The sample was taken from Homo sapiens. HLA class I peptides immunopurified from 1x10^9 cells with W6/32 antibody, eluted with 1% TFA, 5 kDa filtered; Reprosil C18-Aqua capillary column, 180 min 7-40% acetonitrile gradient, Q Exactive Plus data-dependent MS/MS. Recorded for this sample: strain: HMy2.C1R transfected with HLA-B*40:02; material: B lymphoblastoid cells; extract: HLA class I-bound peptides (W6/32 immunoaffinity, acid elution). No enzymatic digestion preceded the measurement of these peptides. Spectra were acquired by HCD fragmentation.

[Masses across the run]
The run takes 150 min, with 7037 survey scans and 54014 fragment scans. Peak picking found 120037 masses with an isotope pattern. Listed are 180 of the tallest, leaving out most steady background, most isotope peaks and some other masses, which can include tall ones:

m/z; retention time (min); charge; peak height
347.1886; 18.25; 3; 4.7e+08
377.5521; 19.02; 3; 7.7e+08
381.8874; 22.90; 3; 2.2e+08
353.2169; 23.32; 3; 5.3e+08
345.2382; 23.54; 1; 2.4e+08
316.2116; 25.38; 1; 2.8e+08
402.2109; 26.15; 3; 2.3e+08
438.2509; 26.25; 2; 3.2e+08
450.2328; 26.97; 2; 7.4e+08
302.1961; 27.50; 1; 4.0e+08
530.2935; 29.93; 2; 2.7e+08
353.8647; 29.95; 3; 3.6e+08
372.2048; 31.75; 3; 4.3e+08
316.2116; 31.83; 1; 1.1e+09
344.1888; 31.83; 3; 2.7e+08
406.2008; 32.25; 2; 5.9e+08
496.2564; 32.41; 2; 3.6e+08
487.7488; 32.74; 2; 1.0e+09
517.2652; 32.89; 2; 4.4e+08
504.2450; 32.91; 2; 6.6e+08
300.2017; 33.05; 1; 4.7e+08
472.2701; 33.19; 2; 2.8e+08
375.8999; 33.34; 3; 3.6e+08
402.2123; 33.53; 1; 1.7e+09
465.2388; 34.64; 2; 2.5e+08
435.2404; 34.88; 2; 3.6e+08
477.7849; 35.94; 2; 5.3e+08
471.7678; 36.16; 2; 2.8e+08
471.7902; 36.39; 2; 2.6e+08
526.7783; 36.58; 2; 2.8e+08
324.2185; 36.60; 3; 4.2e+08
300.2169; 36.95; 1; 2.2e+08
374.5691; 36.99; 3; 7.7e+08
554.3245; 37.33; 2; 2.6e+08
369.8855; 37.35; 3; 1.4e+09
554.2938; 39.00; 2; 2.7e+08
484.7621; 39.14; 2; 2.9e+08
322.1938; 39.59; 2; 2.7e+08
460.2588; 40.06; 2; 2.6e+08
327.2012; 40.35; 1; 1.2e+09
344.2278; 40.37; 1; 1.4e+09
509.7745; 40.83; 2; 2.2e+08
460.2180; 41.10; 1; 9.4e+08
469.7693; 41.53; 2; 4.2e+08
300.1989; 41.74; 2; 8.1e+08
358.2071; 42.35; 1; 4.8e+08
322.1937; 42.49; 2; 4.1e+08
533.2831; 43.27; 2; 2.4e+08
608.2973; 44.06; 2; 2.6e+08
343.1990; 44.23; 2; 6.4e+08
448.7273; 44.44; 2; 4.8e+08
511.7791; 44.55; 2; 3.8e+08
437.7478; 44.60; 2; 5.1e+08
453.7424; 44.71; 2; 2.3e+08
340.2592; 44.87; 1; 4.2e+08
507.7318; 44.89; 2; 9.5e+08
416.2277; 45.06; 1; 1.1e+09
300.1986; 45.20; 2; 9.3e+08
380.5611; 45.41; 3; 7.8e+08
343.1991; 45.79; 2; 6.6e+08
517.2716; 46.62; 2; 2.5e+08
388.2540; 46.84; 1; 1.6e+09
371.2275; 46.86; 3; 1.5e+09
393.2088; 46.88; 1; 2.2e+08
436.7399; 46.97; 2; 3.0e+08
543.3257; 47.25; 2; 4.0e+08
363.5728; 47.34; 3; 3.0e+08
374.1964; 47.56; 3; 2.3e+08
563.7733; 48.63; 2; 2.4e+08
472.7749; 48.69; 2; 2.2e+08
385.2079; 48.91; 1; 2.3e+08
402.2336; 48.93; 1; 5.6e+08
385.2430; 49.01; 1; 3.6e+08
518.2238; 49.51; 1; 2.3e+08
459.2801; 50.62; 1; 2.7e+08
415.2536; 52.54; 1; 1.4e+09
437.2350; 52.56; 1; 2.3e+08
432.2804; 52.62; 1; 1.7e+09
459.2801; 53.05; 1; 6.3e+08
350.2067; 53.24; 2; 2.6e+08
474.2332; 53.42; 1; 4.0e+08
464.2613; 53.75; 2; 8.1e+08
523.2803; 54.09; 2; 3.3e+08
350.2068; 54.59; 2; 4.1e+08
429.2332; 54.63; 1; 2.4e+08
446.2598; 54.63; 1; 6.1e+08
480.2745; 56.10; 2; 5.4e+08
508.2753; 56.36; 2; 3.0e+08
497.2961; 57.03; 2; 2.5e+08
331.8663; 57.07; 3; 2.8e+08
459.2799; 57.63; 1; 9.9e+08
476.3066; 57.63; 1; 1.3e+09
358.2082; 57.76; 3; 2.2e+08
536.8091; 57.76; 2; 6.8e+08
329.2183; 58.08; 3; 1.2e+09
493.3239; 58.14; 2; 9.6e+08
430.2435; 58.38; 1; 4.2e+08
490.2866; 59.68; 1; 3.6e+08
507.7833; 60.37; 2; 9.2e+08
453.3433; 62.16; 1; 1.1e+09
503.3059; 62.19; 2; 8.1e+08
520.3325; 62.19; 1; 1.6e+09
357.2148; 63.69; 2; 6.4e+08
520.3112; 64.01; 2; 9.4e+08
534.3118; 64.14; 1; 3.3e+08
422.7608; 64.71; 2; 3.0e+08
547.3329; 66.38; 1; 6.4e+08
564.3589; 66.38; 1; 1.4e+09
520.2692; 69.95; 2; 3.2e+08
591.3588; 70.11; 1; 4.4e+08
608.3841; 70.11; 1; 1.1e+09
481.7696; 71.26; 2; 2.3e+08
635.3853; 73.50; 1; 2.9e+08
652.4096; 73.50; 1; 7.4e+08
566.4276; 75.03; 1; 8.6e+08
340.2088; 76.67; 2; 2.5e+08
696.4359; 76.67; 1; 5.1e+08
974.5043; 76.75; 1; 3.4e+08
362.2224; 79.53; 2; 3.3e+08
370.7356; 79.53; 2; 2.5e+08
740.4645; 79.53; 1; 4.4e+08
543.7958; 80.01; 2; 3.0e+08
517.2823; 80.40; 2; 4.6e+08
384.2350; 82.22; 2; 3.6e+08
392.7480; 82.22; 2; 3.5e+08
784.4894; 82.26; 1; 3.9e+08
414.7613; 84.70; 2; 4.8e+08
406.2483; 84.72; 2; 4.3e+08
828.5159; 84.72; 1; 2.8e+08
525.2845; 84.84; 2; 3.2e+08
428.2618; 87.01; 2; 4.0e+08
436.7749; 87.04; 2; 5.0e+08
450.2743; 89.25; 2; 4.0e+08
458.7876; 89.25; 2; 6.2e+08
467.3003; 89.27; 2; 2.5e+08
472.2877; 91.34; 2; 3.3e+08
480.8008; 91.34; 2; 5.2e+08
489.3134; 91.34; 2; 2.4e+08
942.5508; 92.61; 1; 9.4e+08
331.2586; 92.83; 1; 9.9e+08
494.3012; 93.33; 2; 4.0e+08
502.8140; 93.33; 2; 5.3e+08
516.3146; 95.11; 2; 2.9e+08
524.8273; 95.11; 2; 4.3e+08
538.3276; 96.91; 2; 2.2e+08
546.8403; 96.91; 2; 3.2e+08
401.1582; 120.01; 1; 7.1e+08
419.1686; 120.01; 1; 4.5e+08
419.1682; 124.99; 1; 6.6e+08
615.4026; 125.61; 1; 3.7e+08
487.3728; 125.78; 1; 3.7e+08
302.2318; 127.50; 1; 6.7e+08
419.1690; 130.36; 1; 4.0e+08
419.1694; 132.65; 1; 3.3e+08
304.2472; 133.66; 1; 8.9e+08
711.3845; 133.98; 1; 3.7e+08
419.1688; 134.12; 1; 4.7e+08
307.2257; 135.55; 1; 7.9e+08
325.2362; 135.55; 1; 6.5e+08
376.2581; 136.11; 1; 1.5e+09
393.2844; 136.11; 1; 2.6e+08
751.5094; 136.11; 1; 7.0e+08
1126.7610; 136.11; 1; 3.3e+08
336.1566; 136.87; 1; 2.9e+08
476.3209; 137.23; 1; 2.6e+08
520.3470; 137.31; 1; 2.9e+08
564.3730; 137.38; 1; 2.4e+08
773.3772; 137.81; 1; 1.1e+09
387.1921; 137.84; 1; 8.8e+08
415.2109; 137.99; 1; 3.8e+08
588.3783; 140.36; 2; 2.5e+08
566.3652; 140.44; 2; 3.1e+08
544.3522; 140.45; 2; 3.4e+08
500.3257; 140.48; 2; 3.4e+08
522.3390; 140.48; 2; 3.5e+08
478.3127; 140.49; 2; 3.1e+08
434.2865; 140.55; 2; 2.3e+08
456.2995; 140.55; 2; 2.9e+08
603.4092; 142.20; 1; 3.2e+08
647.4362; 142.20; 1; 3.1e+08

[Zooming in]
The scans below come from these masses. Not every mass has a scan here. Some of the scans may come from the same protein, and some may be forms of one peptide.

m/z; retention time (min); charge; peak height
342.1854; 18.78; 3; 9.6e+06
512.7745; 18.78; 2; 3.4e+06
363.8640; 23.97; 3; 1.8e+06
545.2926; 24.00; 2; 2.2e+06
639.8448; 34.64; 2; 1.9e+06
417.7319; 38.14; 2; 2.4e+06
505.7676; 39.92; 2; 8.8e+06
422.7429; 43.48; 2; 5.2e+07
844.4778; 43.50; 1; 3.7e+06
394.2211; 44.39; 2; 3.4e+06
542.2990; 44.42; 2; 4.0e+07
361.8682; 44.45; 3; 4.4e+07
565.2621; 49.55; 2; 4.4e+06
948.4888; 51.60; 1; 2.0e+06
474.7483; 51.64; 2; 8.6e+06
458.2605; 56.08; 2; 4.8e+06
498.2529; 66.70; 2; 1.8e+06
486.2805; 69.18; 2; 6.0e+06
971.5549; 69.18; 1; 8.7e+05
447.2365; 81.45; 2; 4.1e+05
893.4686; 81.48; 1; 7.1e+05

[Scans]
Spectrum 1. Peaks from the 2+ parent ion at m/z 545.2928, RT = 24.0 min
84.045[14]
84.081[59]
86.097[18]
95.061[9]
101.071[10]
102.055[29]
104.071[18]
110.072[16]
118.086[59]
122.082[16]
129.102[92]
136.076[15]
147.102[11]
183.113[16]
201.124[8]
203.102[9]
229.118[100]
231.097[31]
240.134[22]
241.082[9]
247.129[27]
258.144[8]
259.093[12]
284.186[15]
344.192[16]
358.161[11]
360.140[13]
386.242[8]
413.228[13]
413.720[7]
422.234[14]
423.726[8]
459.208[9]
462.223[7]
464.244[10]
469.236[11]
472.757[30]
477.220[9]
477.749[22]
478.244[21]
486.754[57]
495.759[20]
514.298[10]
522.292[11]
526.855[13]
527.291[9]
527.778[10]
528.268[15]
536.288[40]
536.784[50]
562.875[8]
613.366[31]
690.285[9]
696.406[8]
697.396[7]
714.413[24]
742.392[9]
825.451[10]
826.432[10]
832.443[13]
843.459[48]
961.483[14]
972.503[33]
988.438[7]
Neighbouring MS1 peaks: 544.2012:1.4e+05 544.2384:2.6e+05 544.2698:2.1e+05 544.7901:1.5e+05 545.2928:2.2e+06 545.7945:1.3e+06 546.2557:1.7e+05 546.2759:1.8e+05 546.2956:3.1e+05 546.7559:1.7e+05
First choice: KEKQVTEEV 99%
Identified fragments: 84.045 (Imm-E-H2O) | 84.081 (Imm-K-NH3) | 101.071 (Imm-Q) | 102.055 (Imm-E) | 118.086 (y1) | 183.113 (int. VT-H2O) | 201.124 (int. VT) | 203.102 (int. TE-CO) | 229.118 (y2-H2O) | 231.097 (int. TE) | 240.134 (b2-H2O) | 241.082 (int. EE-H2O) | 247.129 (y2) | 258.144 (b2) | 259.093 (int. EE) | 358.161 (y3-H2O) | 360.140 (int. TEE) | 386.242 (b3) | 413.228 (b7-H2O++) | 413.720 (b7-NH3++) | 422.234 (b7++) | 459.208 (y4-H2O) | 477.220 (y4) | 477.749 (b8-H2O++) | 478.244 (b8-NH3++) | 486.754 (b8++) | 514.298 (b4) | 536.288 (prec-H2O++) | 536.784 (prec-NH3++) | 613.366 (b5) | 696.406 (b6-H2O) | 697.396 (b6-NH3) | 714.413 (b6) | 825.451 (b7-H2O) | 826.432 (b7-NH3) | 832.443 (y7) | 843.459 (b7) | 961.483 (y8) | 972.503 (b8)

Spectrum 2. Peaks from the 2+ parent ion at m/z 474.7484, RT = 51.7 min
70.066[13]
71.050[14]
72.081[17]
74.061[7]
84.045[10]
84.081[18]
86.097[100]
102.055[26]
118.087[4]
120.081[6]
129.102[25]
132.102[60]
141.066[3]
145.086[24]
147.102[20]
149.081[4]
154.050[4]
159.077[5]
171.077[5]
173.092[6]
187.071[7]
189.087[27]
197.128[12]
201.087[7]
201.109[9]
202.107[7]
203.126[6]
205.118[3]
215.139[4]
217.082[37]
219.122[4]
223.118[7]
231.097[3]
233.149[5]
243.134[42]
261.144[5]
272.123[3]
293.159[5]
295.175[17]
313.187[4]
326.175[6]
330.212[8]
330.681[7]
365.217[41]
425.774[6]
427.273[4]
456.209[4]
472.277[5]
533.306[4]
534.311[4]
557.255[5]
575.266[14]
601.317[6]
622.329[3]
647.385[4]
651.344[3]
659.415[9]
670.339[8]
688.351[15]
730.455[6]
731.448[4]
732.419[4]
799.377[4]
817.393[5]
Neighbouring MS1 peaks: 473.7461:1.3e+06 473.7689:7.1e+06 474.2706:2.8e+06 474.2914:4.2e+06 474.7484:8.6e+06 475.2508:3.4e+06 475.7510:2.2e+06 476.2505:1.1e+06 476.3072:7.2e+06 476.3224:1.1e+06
First choice: TEKIESEI 95%
Identified fragments: 74.061 (a1) | 84.045 (Imm-E-H2O) | 84.081 (Imm-K-NH3) | 86.097 (Imm-L/I) | 102.055 (Imm-E) | 132.102 (y1) | 231.097 (b2) | 243.134 (y2-H2O) | 261.144 (y2) | 472.277 (b4) | 601.317 (b5) | 670.339 (b6-H2O) | 688.351 (b6) | 799.377 (b7-H2O) | 817.393 (b7)

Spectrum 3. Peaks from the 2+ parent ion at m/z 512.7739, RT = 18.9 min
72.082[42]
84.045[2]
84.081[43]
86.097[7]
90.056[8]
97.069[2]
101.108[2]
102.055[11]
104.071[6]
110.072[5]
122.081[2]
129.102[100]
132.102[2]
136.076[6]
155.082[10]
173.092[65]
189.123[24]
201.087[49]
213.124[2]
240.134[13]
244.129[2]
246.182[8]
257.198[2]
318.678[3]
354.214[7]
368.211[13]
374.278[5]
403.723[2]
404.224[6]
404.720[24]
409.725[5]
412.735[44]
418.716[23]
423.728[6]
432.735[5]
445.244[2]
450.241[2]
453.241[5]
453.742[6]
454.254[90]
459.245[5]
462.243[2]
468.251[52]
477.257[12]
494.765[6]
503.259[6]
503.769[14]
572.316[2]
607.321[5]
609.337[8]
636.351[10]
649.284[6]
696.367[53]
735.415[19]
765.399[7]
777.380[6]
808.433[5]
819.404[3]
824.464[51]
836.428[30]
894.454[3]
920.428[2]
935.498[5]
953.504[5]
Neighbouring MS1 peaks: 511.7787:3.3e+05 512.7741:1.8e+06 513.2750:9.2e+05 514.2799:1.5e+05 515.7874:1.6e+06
First choice: AEKSRTYVA 99%
Identified fragments: 72.082 (Imm-V) | 84.045 (Imm-E-H2O) | 84.081 (Imm-K-NH3) | 90.056 (y1) | 101.108 (Imm-K) | 102.055 (Imm-E) | 136.076 (Imm-Y) | 173.092 (a2) | 189.123 (y2) | 201.087 (b2) | 404.224 (y7-NH3++) | 412.735 (y7++) | 418.716 (b7++) | 459.245 (b8-H2O++) | 468.251 (b8++) | 477.257 (y8++) | 503.769 (prec-H2O++) | 572.316 (b5) | 609.337 (y5) | 696.367 (y6) | 808.433 (a7) | 819.404 (b7-NH3) | 824.464 (y7) | 836.428 (b7) | 935.498 (b8) | 953.504 (y8)

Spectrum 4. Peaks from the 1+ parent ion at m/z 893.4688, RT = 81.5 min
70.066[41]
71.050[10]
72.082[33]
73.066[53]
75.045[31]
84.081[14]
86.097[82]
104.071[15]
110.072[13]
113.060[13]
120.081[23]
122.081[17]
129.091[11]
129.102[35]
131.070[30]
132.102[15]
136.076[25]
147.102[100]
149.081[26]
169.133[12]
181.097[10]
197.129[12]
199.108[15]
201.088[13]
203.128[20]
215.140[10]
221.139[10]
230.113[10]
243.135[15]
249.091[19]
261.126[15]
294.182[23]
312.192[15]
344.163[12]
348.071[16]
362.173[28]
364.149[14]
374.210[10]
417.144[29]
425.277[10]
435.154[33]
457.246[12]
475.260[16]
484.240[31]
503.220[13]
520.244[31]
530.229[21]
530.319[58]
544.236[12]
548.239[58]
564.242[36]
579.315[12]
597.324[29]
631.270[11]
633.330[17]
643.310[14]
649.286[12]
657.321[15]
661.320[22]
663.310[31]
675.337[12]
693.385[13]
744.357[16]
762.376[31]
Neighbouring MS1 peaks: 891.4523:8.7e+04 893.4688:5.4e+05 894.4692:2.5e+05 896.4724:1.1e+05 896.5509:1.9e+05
First choice: AEYPTISI 90%; IM[Oxidation]TEGITI 5%
Identified fragments, assuming the first: 70.066 (Imm-P) | 86.097 (Imm-L/I) | 132.102 (y1) | 136.076 (Imm-Y) | 201.088 (b2) | 294.182 (int. PTI-H2O) | 312.192 (int. PTI) | 344.163 (int. YPT-H2O) | 362.173 (int. YPT) | 364.149 (b3) | 475.260 (int. YPTI) | 530.319 (y5) | 544.236 (b5-H2O) | 657.321 (b6-H2O) | 675.337 (b6) | 693.385 (y6) | 744.357 (b7-H2O) | 762.376 (b7)

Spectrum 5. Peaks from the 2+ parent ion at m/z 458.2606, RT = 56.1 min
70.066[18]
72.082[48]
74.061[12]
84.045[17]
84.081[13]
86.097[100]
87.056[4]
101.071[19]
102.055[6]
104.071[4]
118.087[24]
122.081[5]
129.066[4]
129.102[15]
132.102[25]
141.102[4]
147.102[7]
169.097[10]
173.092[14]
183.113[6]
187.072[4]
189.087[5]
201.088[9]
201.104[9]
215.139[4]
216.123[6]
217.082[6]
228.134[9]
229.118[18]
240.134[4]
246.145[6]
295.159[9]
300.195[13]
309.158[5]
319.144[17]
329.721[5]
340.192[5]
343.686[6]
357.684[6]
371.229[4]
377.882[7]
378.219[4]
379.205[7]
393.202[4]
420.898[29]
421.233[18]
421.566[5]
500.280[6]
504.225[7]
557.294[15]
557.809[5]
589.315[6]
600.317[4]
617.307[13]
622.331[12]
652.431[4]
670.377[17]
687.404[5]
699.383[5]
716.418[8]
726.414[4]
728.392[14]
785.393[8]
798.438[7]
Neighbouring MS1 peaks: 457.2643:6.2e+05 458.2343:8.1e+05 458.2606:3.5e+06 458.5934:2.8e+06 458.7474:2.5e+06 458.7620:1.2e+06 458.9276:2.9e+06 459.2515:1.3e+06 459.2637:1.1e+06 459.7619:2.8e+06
First choice: KELEGLQV 98%
Identified fragments: 72.082 (Imm-V) | 84.045 (Imm-E-H2O) | 84.081 (Imm-K-NH3) | 86.097 (Imm-L/I) | 101.071 (Imm-Q) | 102.055 (Imm-E) | 118.087 (y1) | 228.134 (y2-H2O) | 229.118 (y2-NH3) | 240.134 (b2-H2O) | 246.145 (y2) | 371.229 (b3) | 557.294 (b5) | 670.377 (b6) | 798.438 (b7)

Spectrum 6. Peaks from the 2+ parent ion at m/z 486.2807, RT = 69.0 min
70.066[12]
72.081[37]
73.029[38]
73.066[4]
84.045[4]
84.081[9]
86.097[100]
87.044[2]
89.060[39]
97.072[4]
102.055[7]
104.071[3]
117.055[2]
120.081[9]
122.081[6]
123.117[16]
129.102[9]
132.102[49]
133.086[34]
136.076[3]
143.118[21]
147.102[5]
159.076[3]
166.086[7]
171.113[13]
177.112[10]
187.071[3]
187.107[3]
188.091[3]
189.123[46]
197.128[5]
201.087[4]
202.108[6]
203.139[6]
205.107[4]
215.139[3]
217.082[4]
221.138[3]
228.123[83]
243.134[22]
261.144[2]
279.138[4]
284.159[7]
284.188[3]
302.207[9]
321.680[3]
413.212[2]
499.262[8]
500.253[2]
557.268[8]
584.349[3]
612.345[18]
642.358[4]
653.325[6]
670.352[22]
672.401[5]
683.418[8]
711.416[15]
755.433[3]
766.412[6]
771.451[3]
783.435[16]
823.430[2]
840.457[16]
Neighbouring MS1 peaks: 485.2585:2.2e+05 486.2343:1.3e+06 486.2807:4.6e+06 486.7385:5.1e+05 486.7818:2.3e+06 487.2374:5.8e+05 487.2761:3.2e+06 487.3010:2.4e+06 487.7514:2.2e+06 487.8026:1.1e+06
First choice: KENQGILGL 85%; KDAQNLIGI 15%
Identified fragments, assuming the first: 84.045 (Imm-E-H2O) | 84.081 (Imm-K-NH3) | 86.097 (Imm-L/I) | 102.055 (Imm-E) | 132.102 (y1) | 171.113 (y2-H2O) | 189.123 (y2) | 279.138 (b5++) | 302.207 (y3) | 413.212 (int. NQGI) | 557.268 (b5) | 642.358 (a6) | 653.325 (b6-NH3) | 670.352 (b6) | 766.412 (b7-NH3) | 783.435 (b7) | 823.430 (b8-NH3) | 840.457 (b8)

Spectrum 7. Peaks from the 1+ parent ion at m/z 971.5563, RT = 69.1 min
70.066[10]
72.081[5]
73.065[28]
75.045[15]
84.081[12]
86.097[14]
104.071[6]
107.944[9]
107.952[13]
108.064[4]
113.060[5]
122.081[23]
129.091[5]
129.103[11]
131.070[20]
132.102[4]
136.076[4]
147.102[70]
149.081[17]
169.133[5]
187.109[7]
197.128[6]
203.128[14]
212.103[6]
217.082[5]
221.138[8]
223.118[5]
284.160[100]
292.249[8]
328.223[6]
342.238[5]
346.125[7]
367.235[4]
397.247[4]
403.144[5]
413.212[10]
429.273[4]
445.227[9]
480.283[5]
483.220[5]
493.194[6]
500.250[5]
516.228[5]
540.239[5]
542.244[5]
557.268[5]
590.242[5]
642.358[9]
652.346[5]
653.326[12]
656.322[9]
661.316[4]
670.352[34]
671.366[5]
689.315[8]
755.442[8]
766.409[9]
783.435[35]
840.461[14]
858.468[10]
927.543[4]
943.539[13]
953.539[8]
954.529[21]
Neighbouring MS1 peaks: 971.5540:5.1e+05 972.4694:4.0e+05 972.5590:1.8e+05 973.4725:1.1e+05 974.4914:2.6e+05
Same neutral mass as scan 6, at another charge and at about the same time. Shared peaks include that scan's b5, b6, b7, b8 and y1.
First choice: KENQGILGL 98%
Identified fragments: 84.081 (Imm-K-NH3) | 86.097 (Imm-L/I) | 132.102 (y1) | 413.212 (int. NQGI) | 483.220 (b4-NH3) | 500.250 (b4) | 540.239 (b5-NH3) | 557.268 (b5) | 642.358 (a6) | 652.346 (b6-H2O) | 653.326 (b6-NH3) | 670.352 (b6) | 755.442 (a7) | 766.409 (b7-NH3) | 783.435 (b7) | 840.461 (b8) | 953.539 (prec-H2O) | 954.529 (prec-NH3)

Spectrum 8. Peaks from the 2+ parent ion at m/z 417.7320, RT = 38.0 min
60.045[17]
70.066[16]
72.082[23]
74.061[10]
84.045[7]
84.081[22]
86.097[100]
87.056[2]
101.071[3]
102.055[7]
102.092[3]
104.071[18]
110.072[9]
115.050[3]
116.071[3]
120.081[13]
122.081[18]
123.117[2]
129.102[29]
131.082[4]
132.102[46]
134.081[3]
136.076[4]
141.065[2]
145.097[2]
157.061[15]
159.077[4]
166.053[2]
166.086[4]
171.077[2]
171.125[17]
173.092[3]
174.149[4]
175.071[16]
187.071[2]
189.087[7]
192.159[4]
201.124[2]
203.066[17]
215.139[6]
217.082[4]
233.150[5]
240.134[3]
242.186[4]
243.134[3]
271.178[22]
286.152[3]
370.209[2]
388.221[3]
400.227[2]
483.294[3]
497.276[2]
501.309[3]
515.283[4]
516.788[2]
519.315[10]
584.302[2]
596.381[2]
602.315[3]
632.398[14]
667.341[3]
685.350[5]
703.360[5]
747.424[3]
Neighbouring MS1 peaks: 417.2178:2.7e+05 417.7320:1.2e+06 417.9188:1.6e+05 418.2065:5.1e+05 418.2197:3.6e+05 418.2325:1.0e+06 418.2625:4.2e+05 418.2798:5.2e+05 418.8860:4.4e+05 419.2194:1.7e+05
First choice: SDLKASTL 99%
Identified fragments: 60.045 (a1) | 74.061 (Imm-T) | 84.081 (Imm-K-NH3) | 86.097 (Imm-L/I) | 131.082 (int. AS-CO) | 132.102 (y1) | 141.065 (int. AS-H2O) | 159.077 (int. AS) | 171.077 (int. ST-H2O) | 175.071 (a2) | 189.087 (int. ST) | 203.066 (b2) | 215.139 (y2-H2O) | 233.150 (y2) | 242.186 (int. LK) | 388.221 (int. KAST) | 497.276 (b5-H2O) | 515.283 (b5) | 519.315 (y5) | 584.302 (b6-H2O) | 602.315 (b6) | 632.398 (y6) | 685.350 (b7-H2O) | 703.360 (b7) | 747.424 (y7)

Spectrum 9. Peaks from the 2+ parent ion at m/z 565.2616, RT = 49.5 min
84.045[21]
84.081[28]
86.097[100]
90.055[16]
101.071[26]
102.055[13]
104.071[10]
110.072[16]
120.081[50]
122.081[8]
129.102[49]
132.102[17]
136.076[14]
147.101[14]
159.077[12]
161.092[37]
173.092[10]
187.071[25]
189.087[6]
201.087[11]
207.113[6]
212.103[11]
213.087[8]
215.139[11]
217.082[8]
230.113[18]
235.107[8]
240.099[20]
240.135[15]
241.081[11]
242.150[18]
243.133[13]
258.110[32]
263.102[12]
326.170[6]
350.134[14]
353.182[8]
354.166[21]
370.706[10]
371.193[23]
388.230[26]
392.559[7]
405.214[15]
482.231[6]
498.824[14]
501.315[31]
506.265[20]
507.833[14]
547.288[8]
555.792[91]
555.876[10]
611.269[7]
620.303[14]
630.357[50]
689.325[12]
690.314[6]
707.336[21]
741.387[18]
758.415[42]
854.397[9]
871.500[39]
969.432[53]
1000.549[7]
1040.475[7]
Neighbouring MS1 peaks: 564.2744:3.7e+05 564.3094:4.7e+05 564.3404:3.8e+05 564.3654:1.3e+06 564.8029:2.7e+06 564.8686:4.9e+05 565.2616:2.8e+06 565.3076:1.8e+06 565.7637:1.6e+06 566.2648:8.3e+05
First choice: KEFSQSFDAA 99%
Identified fragments: 84.045 (Imm-E-H2O) | 84.081 (Imm-K-NH3) | 90.055 (y1) | 101.071 (Imm-Q) | 102.055 (Imm-E) | 120.081 (Imm-F) | 161.092 (y2) | 240.135 (b2-H2O) | 258.110 (y3-H2O) | 350.134 (int. SFD) | 354.166 (b6++) | 405.214 (b3) | 620.303 (b5) | 689.325 (b6-H2O) | 690.314 (b6-NH3) | 707.336 (b6) | 854.397 (b7) | 969.432 (b8) | 1040.475 (b9)

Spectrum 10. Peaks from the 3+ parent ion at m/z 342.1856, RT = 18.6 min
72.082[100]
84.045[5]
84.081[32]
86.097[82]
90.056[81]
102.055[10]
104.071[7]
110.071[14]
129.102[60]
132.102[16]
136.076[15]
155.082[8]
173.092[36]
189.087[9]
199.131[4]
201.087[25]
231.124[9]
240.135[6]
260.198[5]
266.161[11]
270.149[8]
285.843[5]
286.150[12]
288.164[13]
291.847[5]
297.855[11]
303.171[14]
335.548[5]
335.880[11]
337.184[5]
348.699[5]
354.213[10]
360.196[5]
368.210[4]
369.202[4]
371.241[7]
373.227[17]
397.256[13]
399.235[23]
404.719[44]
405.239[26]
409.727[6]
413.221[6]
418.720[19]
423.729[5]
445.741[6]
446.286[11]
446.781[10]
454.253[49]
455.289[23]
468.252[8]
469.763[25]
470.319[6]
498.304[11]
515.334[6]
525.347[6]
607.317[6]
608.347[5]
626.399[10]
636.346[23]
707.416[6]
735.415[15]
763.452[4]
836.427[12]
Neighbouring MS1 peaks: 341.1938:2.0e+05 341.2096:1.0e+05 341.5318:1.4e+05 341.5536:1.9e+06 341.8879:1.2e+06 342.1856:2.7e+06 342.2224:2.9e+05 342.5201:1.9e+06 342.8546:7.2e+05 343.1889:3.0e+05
The same neutral mass as scan 3, in a different charge state and at about the same time. The peaks in common include scan 3's b2, b7, b7++, b8++ and y1.
First choice: AEKSRTYVA 95%
Identified fragments: 72.082 (Imm-V) | 84.045 (Imm-E-H2O) | 84.081 (Imm-K-NH3) | 90.056 (y1) | 102.055 (Imm-E) | 136.076 (Imm-Y) | 173.092 (a2) | 201.087 (b2) | 337.184 (b6++) | 418.720 (b7++) | 468.252 (b8++) | 836.427 (b7)

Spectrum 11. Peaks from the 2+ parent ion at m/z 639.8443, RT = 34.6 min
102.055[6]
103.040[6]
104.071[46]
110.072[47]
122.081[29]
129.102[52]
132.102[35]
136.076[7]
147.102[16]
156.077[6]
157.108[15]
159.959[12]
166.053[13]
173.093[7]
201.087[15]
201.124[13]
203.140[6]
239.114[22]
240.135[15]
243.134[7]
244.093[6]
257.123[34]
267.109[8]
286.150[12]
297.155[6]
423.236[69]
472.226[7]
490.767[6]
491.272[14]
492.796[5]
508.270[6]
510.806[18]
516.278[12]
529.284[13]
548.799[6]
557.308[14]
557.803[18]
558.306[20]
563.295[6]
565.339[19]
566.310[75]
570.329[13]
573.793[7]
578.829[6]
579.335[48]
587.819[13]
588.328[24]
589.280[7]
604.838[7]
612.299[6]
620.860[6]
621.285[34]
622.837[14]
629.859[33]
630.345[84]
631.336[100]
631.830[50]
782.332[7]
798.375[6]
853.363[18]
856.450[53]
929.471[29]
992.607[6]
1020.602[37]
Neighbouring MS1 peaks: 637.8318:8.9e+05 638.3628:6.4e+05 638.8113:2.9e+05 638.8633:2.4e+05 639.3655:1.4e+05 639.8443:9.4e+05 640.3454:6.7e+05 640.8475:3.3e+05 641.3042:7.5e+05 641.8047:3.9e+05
First choice: REKEIAETRF 75%
Identified fragments: 102.055 (Imm-E) | 286.150 (b2) | 423.236 (y3) | 548.799 (b9-NH3++) | 557.308 (b9++) | 631.336 (prec-NH3++) | 856.450 (b7)

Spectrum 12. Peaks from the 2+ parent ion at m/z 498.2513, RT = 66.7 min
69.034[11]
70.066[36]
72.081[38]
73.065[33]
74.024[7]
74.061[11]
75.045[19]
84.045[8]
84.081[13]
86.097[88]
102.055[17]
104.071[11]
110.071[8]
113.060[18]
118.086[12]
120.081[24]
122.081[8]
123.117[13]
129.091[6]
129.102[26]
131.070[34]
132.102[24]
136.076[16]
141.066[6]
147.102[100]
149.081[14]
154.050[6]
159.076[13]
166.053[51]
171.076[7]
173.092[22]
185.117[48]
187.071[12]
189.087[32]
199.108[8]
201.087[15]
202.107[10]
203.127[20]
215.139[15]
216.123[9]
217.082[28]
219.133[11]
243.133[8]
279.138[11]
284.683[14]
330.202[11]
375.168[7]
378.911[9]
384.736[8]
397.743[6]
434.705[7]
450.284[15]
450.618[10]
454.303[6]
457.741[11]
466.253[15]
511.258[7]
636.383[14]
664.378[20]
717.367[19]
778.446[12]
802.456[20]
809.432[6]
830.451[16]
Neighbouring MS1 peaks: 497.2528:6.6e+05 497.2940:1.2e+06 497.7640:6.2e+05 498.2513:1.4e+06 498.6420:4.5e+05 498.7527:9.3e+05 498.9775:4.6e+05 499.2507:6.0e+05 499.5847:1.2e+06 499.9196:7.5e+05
First choice: GEIRFNLM[Oxidation] 85%
Identified fragments: 84.045 (Imm-E-H2O) | 86.097 (Imm-L/I) | 102.055 (Imm-E) | 120.081 (Imm-F) | 159.076 (a2) | 166.053 (y1) | 187.071 (b2) | 215.139 (y2-CH4SO) | 279.138 (y2) | 375.168 (y3-H2O) | 466.253 (prec-CH4SO++) | 717.367 (b6) | 802.456 (a7) | 809.432 (y6) | 830.451 (b7)

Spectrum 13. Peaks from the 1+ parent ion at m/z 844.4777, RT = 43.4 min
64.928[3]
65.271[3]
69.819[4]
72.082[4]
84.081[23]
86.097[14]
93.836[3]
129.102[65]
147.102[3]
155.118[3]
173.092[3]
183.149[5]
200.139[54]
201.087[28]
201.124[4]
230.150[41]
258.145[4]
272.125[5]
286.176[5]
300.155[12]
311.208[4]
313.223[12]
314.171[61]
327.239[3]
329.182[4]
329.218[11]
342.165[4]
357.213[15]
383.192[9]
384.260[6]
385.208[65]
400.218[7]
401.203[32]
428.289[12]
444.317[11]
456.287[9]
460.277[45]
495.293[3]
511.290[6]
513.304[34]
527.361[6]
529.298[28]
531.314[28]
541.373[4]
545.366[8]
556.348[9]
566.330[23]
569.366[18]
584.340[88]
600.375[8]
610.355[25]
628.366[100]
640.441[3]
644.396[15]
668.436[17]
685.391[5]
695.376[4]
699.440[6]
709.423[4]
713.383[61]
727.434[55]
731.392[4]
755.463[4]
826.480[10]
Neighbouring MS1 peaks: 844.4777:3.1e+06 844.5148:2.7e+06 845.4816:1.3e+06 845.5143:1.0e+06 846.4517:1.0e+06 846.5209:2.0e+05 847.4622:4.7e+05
First choice: AEIAKAEL 99%
Identified fragments: 84.081 (Imm-K-NH3) | 86.097 (Imm-L/I) | 173.092 (a2) | 200.139 (int. AK) | 201.087 (b2) | 286.176 (a3) | 313.223 (int. IAK) | 314.171 (b3) | 329.182 (int. KAE) | 357.213 (a4) | 384.260 (int. IAKA) | 385.208 (b4) | 400.218 (int. AKAE) | 460.277 (y4) | 495.293 (b5-H2O) | 513.304 (b5) | 531.314 (y5) | 556.348 (a6) | 566.330 (b6-H2O) | 584.340 (b6) | 644.396 (y6) | 685.391 (a7) | 695.376 (b7-H2O) | 713.383 (b7)

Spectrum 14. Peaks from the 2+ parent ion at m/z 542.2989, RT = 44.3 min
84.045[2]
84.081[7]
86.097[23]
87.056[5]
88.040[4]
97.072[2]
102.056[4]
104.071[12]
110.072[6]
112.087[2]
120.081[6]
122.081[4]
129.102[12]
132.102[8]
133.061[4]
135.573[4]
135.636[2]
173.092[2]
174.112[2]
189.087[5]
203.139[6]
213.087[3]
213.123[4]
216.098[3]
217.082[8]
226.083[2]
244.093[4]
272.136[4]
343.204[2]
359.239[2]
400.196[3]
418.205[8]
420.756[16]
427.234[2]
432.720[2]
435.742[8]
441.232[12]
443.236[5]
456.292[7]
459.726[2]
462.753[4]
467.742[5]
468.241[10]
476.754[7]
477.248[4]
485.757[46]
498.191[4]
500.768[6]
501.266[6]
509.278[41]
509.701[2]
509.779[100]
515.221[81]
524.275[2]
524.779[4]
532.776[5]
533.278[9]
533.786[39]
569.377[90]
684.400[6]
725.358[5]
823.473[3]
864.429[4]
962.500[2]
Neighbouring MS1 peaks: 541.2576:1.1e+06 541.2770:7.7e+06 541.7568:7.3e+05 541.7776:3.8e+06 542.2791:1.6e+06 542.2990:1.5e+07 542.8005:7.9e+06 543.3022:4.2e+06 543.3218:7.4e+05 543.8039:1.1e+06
First choice: NERDPIRAL 99%
Identified fragments: 84.045 (Imm-E-H2O) | 86.097 (Imm-L/I) | 87.056 (a1) | 88.040 (Imm-D) | 102.056 (Imm-E) | 112.087 (Imm-R-NH3) | 132.102 (y1) | 203.139 (y2) | 213.087 (int. DP) | 216.098 (a2) | 226.083 (b2-H2O) | 244.093 (b2) | 272.136 (int. RD) | 359.239 (y3) | 400.196 (b3) | 420.756 (y7++) | 432.720 (b7-NH3++) | 441.232 (b7++) | 467.742 (b8-H2O++) | 468.241 (b8-NH3++) | 476.754 (b8++) | 498.191 (b4-NH3) | 515.221 (b4) | 533.786 (prec-NH3++) | 569.377 (y5) | 684.400 (y6) | 725.358 (b6) | 823.473 (y7-NH3) | 864.429 (b7-NH3)

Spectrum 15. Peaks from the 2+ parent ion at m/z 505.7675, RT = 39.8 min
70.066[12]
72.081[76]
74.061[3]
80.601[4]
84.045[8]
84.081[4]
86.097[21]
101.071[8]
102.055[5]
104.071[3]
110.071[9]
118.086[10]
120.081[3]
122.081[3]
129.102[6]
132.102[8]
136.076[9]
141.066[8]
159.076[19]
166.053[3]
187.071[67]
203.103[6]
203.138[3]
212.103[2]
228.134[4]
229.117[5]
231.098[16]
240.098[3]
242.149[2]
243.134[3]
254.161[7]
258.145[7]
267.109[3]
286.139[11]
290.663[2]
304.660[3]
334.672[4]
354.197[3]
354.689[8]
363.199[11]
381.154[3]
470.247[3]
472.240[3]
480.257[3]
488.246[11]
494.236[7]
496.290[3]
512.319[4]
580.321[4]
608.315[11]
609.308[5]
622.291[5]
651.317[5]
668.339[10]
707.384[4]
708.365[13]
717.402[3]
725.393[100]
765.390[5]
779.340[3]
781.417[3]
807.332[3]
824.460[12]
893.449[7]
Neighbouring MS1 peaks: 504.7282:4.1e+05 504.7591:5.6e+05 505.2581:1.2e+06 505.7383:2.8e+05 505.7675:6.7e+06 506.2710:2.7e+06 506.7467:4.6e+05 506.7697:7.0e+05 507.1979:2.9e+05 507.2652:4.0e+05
First choice: GEVPRPEQV 98%
Identified fragments: 70.066 (Imm-P) | 72.081 (Imm-V) | 84.045 (Imm-E-H2O) | 101.071 (Imm-Q) | 102.055 (Imm-E) | 118.086 (y1) | 159.076 (a2) | 187.071 (b2) | 228.134 (y2-H2O) | 229.117 (y2-NH3) | 254.161 (int. PR) | 258.145 (a3) | 286.139 (b3) | 354.197 (y6-H2O++) | 354.689 (y6-NH3++) | 363.199 (y6++) | 472.240 (y4) | 480.257 (int. PRPE) | 608.315 (int. PRPEQ) | 707.384 (y6-H2O) | 708.365 (y6-NH3) | 725.393 (y6) | 765.390 (b7) | 824.460 (y7) | 893.449 (b8)

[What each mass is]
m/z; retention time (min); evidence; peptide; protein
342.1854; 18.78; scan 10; AEKSRTYVA; TXLNA
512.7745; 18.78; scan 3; AEKSRTYVA; TXLNA
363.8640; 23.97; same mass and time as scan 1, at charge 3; KEKQVTEEV; TPR
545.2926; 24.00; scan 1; KEKQVTEEV; TPR
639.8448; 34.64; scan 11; REKEIAETRF (uncertain); TPR, if the peptide is right
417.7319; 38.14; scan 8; SDLKASTL; NSD1
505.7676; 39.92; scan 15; GEVPRPEQV; ESPL1
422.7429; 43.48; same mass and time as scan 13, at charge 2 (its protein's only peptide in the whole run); AEIAKAEL; PSPC1 (or a close relative) (rests on one peptide)
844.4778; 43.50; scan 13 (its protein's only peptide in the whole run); AEIAKAEL; PSPC1 (or a close relative) (rests on one peptide)
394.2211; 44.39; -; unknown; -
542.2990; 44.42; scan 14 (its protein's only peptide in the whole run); NERDPIRAL; HERC5 (rests on one peptide)
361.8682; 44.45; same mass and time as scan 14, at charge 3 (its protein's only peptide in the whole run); NERDPIRAL; HERC5 (rests on one peptide)
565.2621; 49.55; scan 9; KEFSQSFDAA; UCHL5
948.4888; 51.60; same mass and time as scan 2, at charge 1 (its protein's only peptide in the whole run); TEKIESEI; LRRC63 (rests on one peptide)
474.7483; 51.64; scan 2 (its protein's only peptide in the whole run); TEKIESEI; LRRC63 (rests on one peptide)
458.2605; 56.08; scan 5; KELEGLQV; TXLNA
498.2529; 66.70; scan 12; GEIRFNLM[Oxidation]; UCHL5
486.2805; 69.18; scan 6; KENQGILGL; RNF111
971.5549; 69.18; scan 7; KENQGILGL; RNF111
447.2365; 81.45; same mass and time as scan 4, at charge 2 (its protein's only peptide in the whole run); AEYPTISI; DCLRE1C (rests on one peptide)
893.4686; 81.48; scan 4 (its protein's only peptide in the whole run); AEYPTISI; DCLRE1C (rests on one peptide)

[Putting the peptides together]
- Scans 3, 5 and 10: 2 peptides of Alpha-taxilin (TXLNA, P40222). These scans cover residues 110-118 and 455-462 of its 546 residues.
- Scans 9 and 12: 2 peptides of Ubiquitin carboxyl-terminal hydrolase isozyme L5 (UCHL5, Q9Y5K5). These scans cover residues 115-124 and 214-221 of its 329 residues.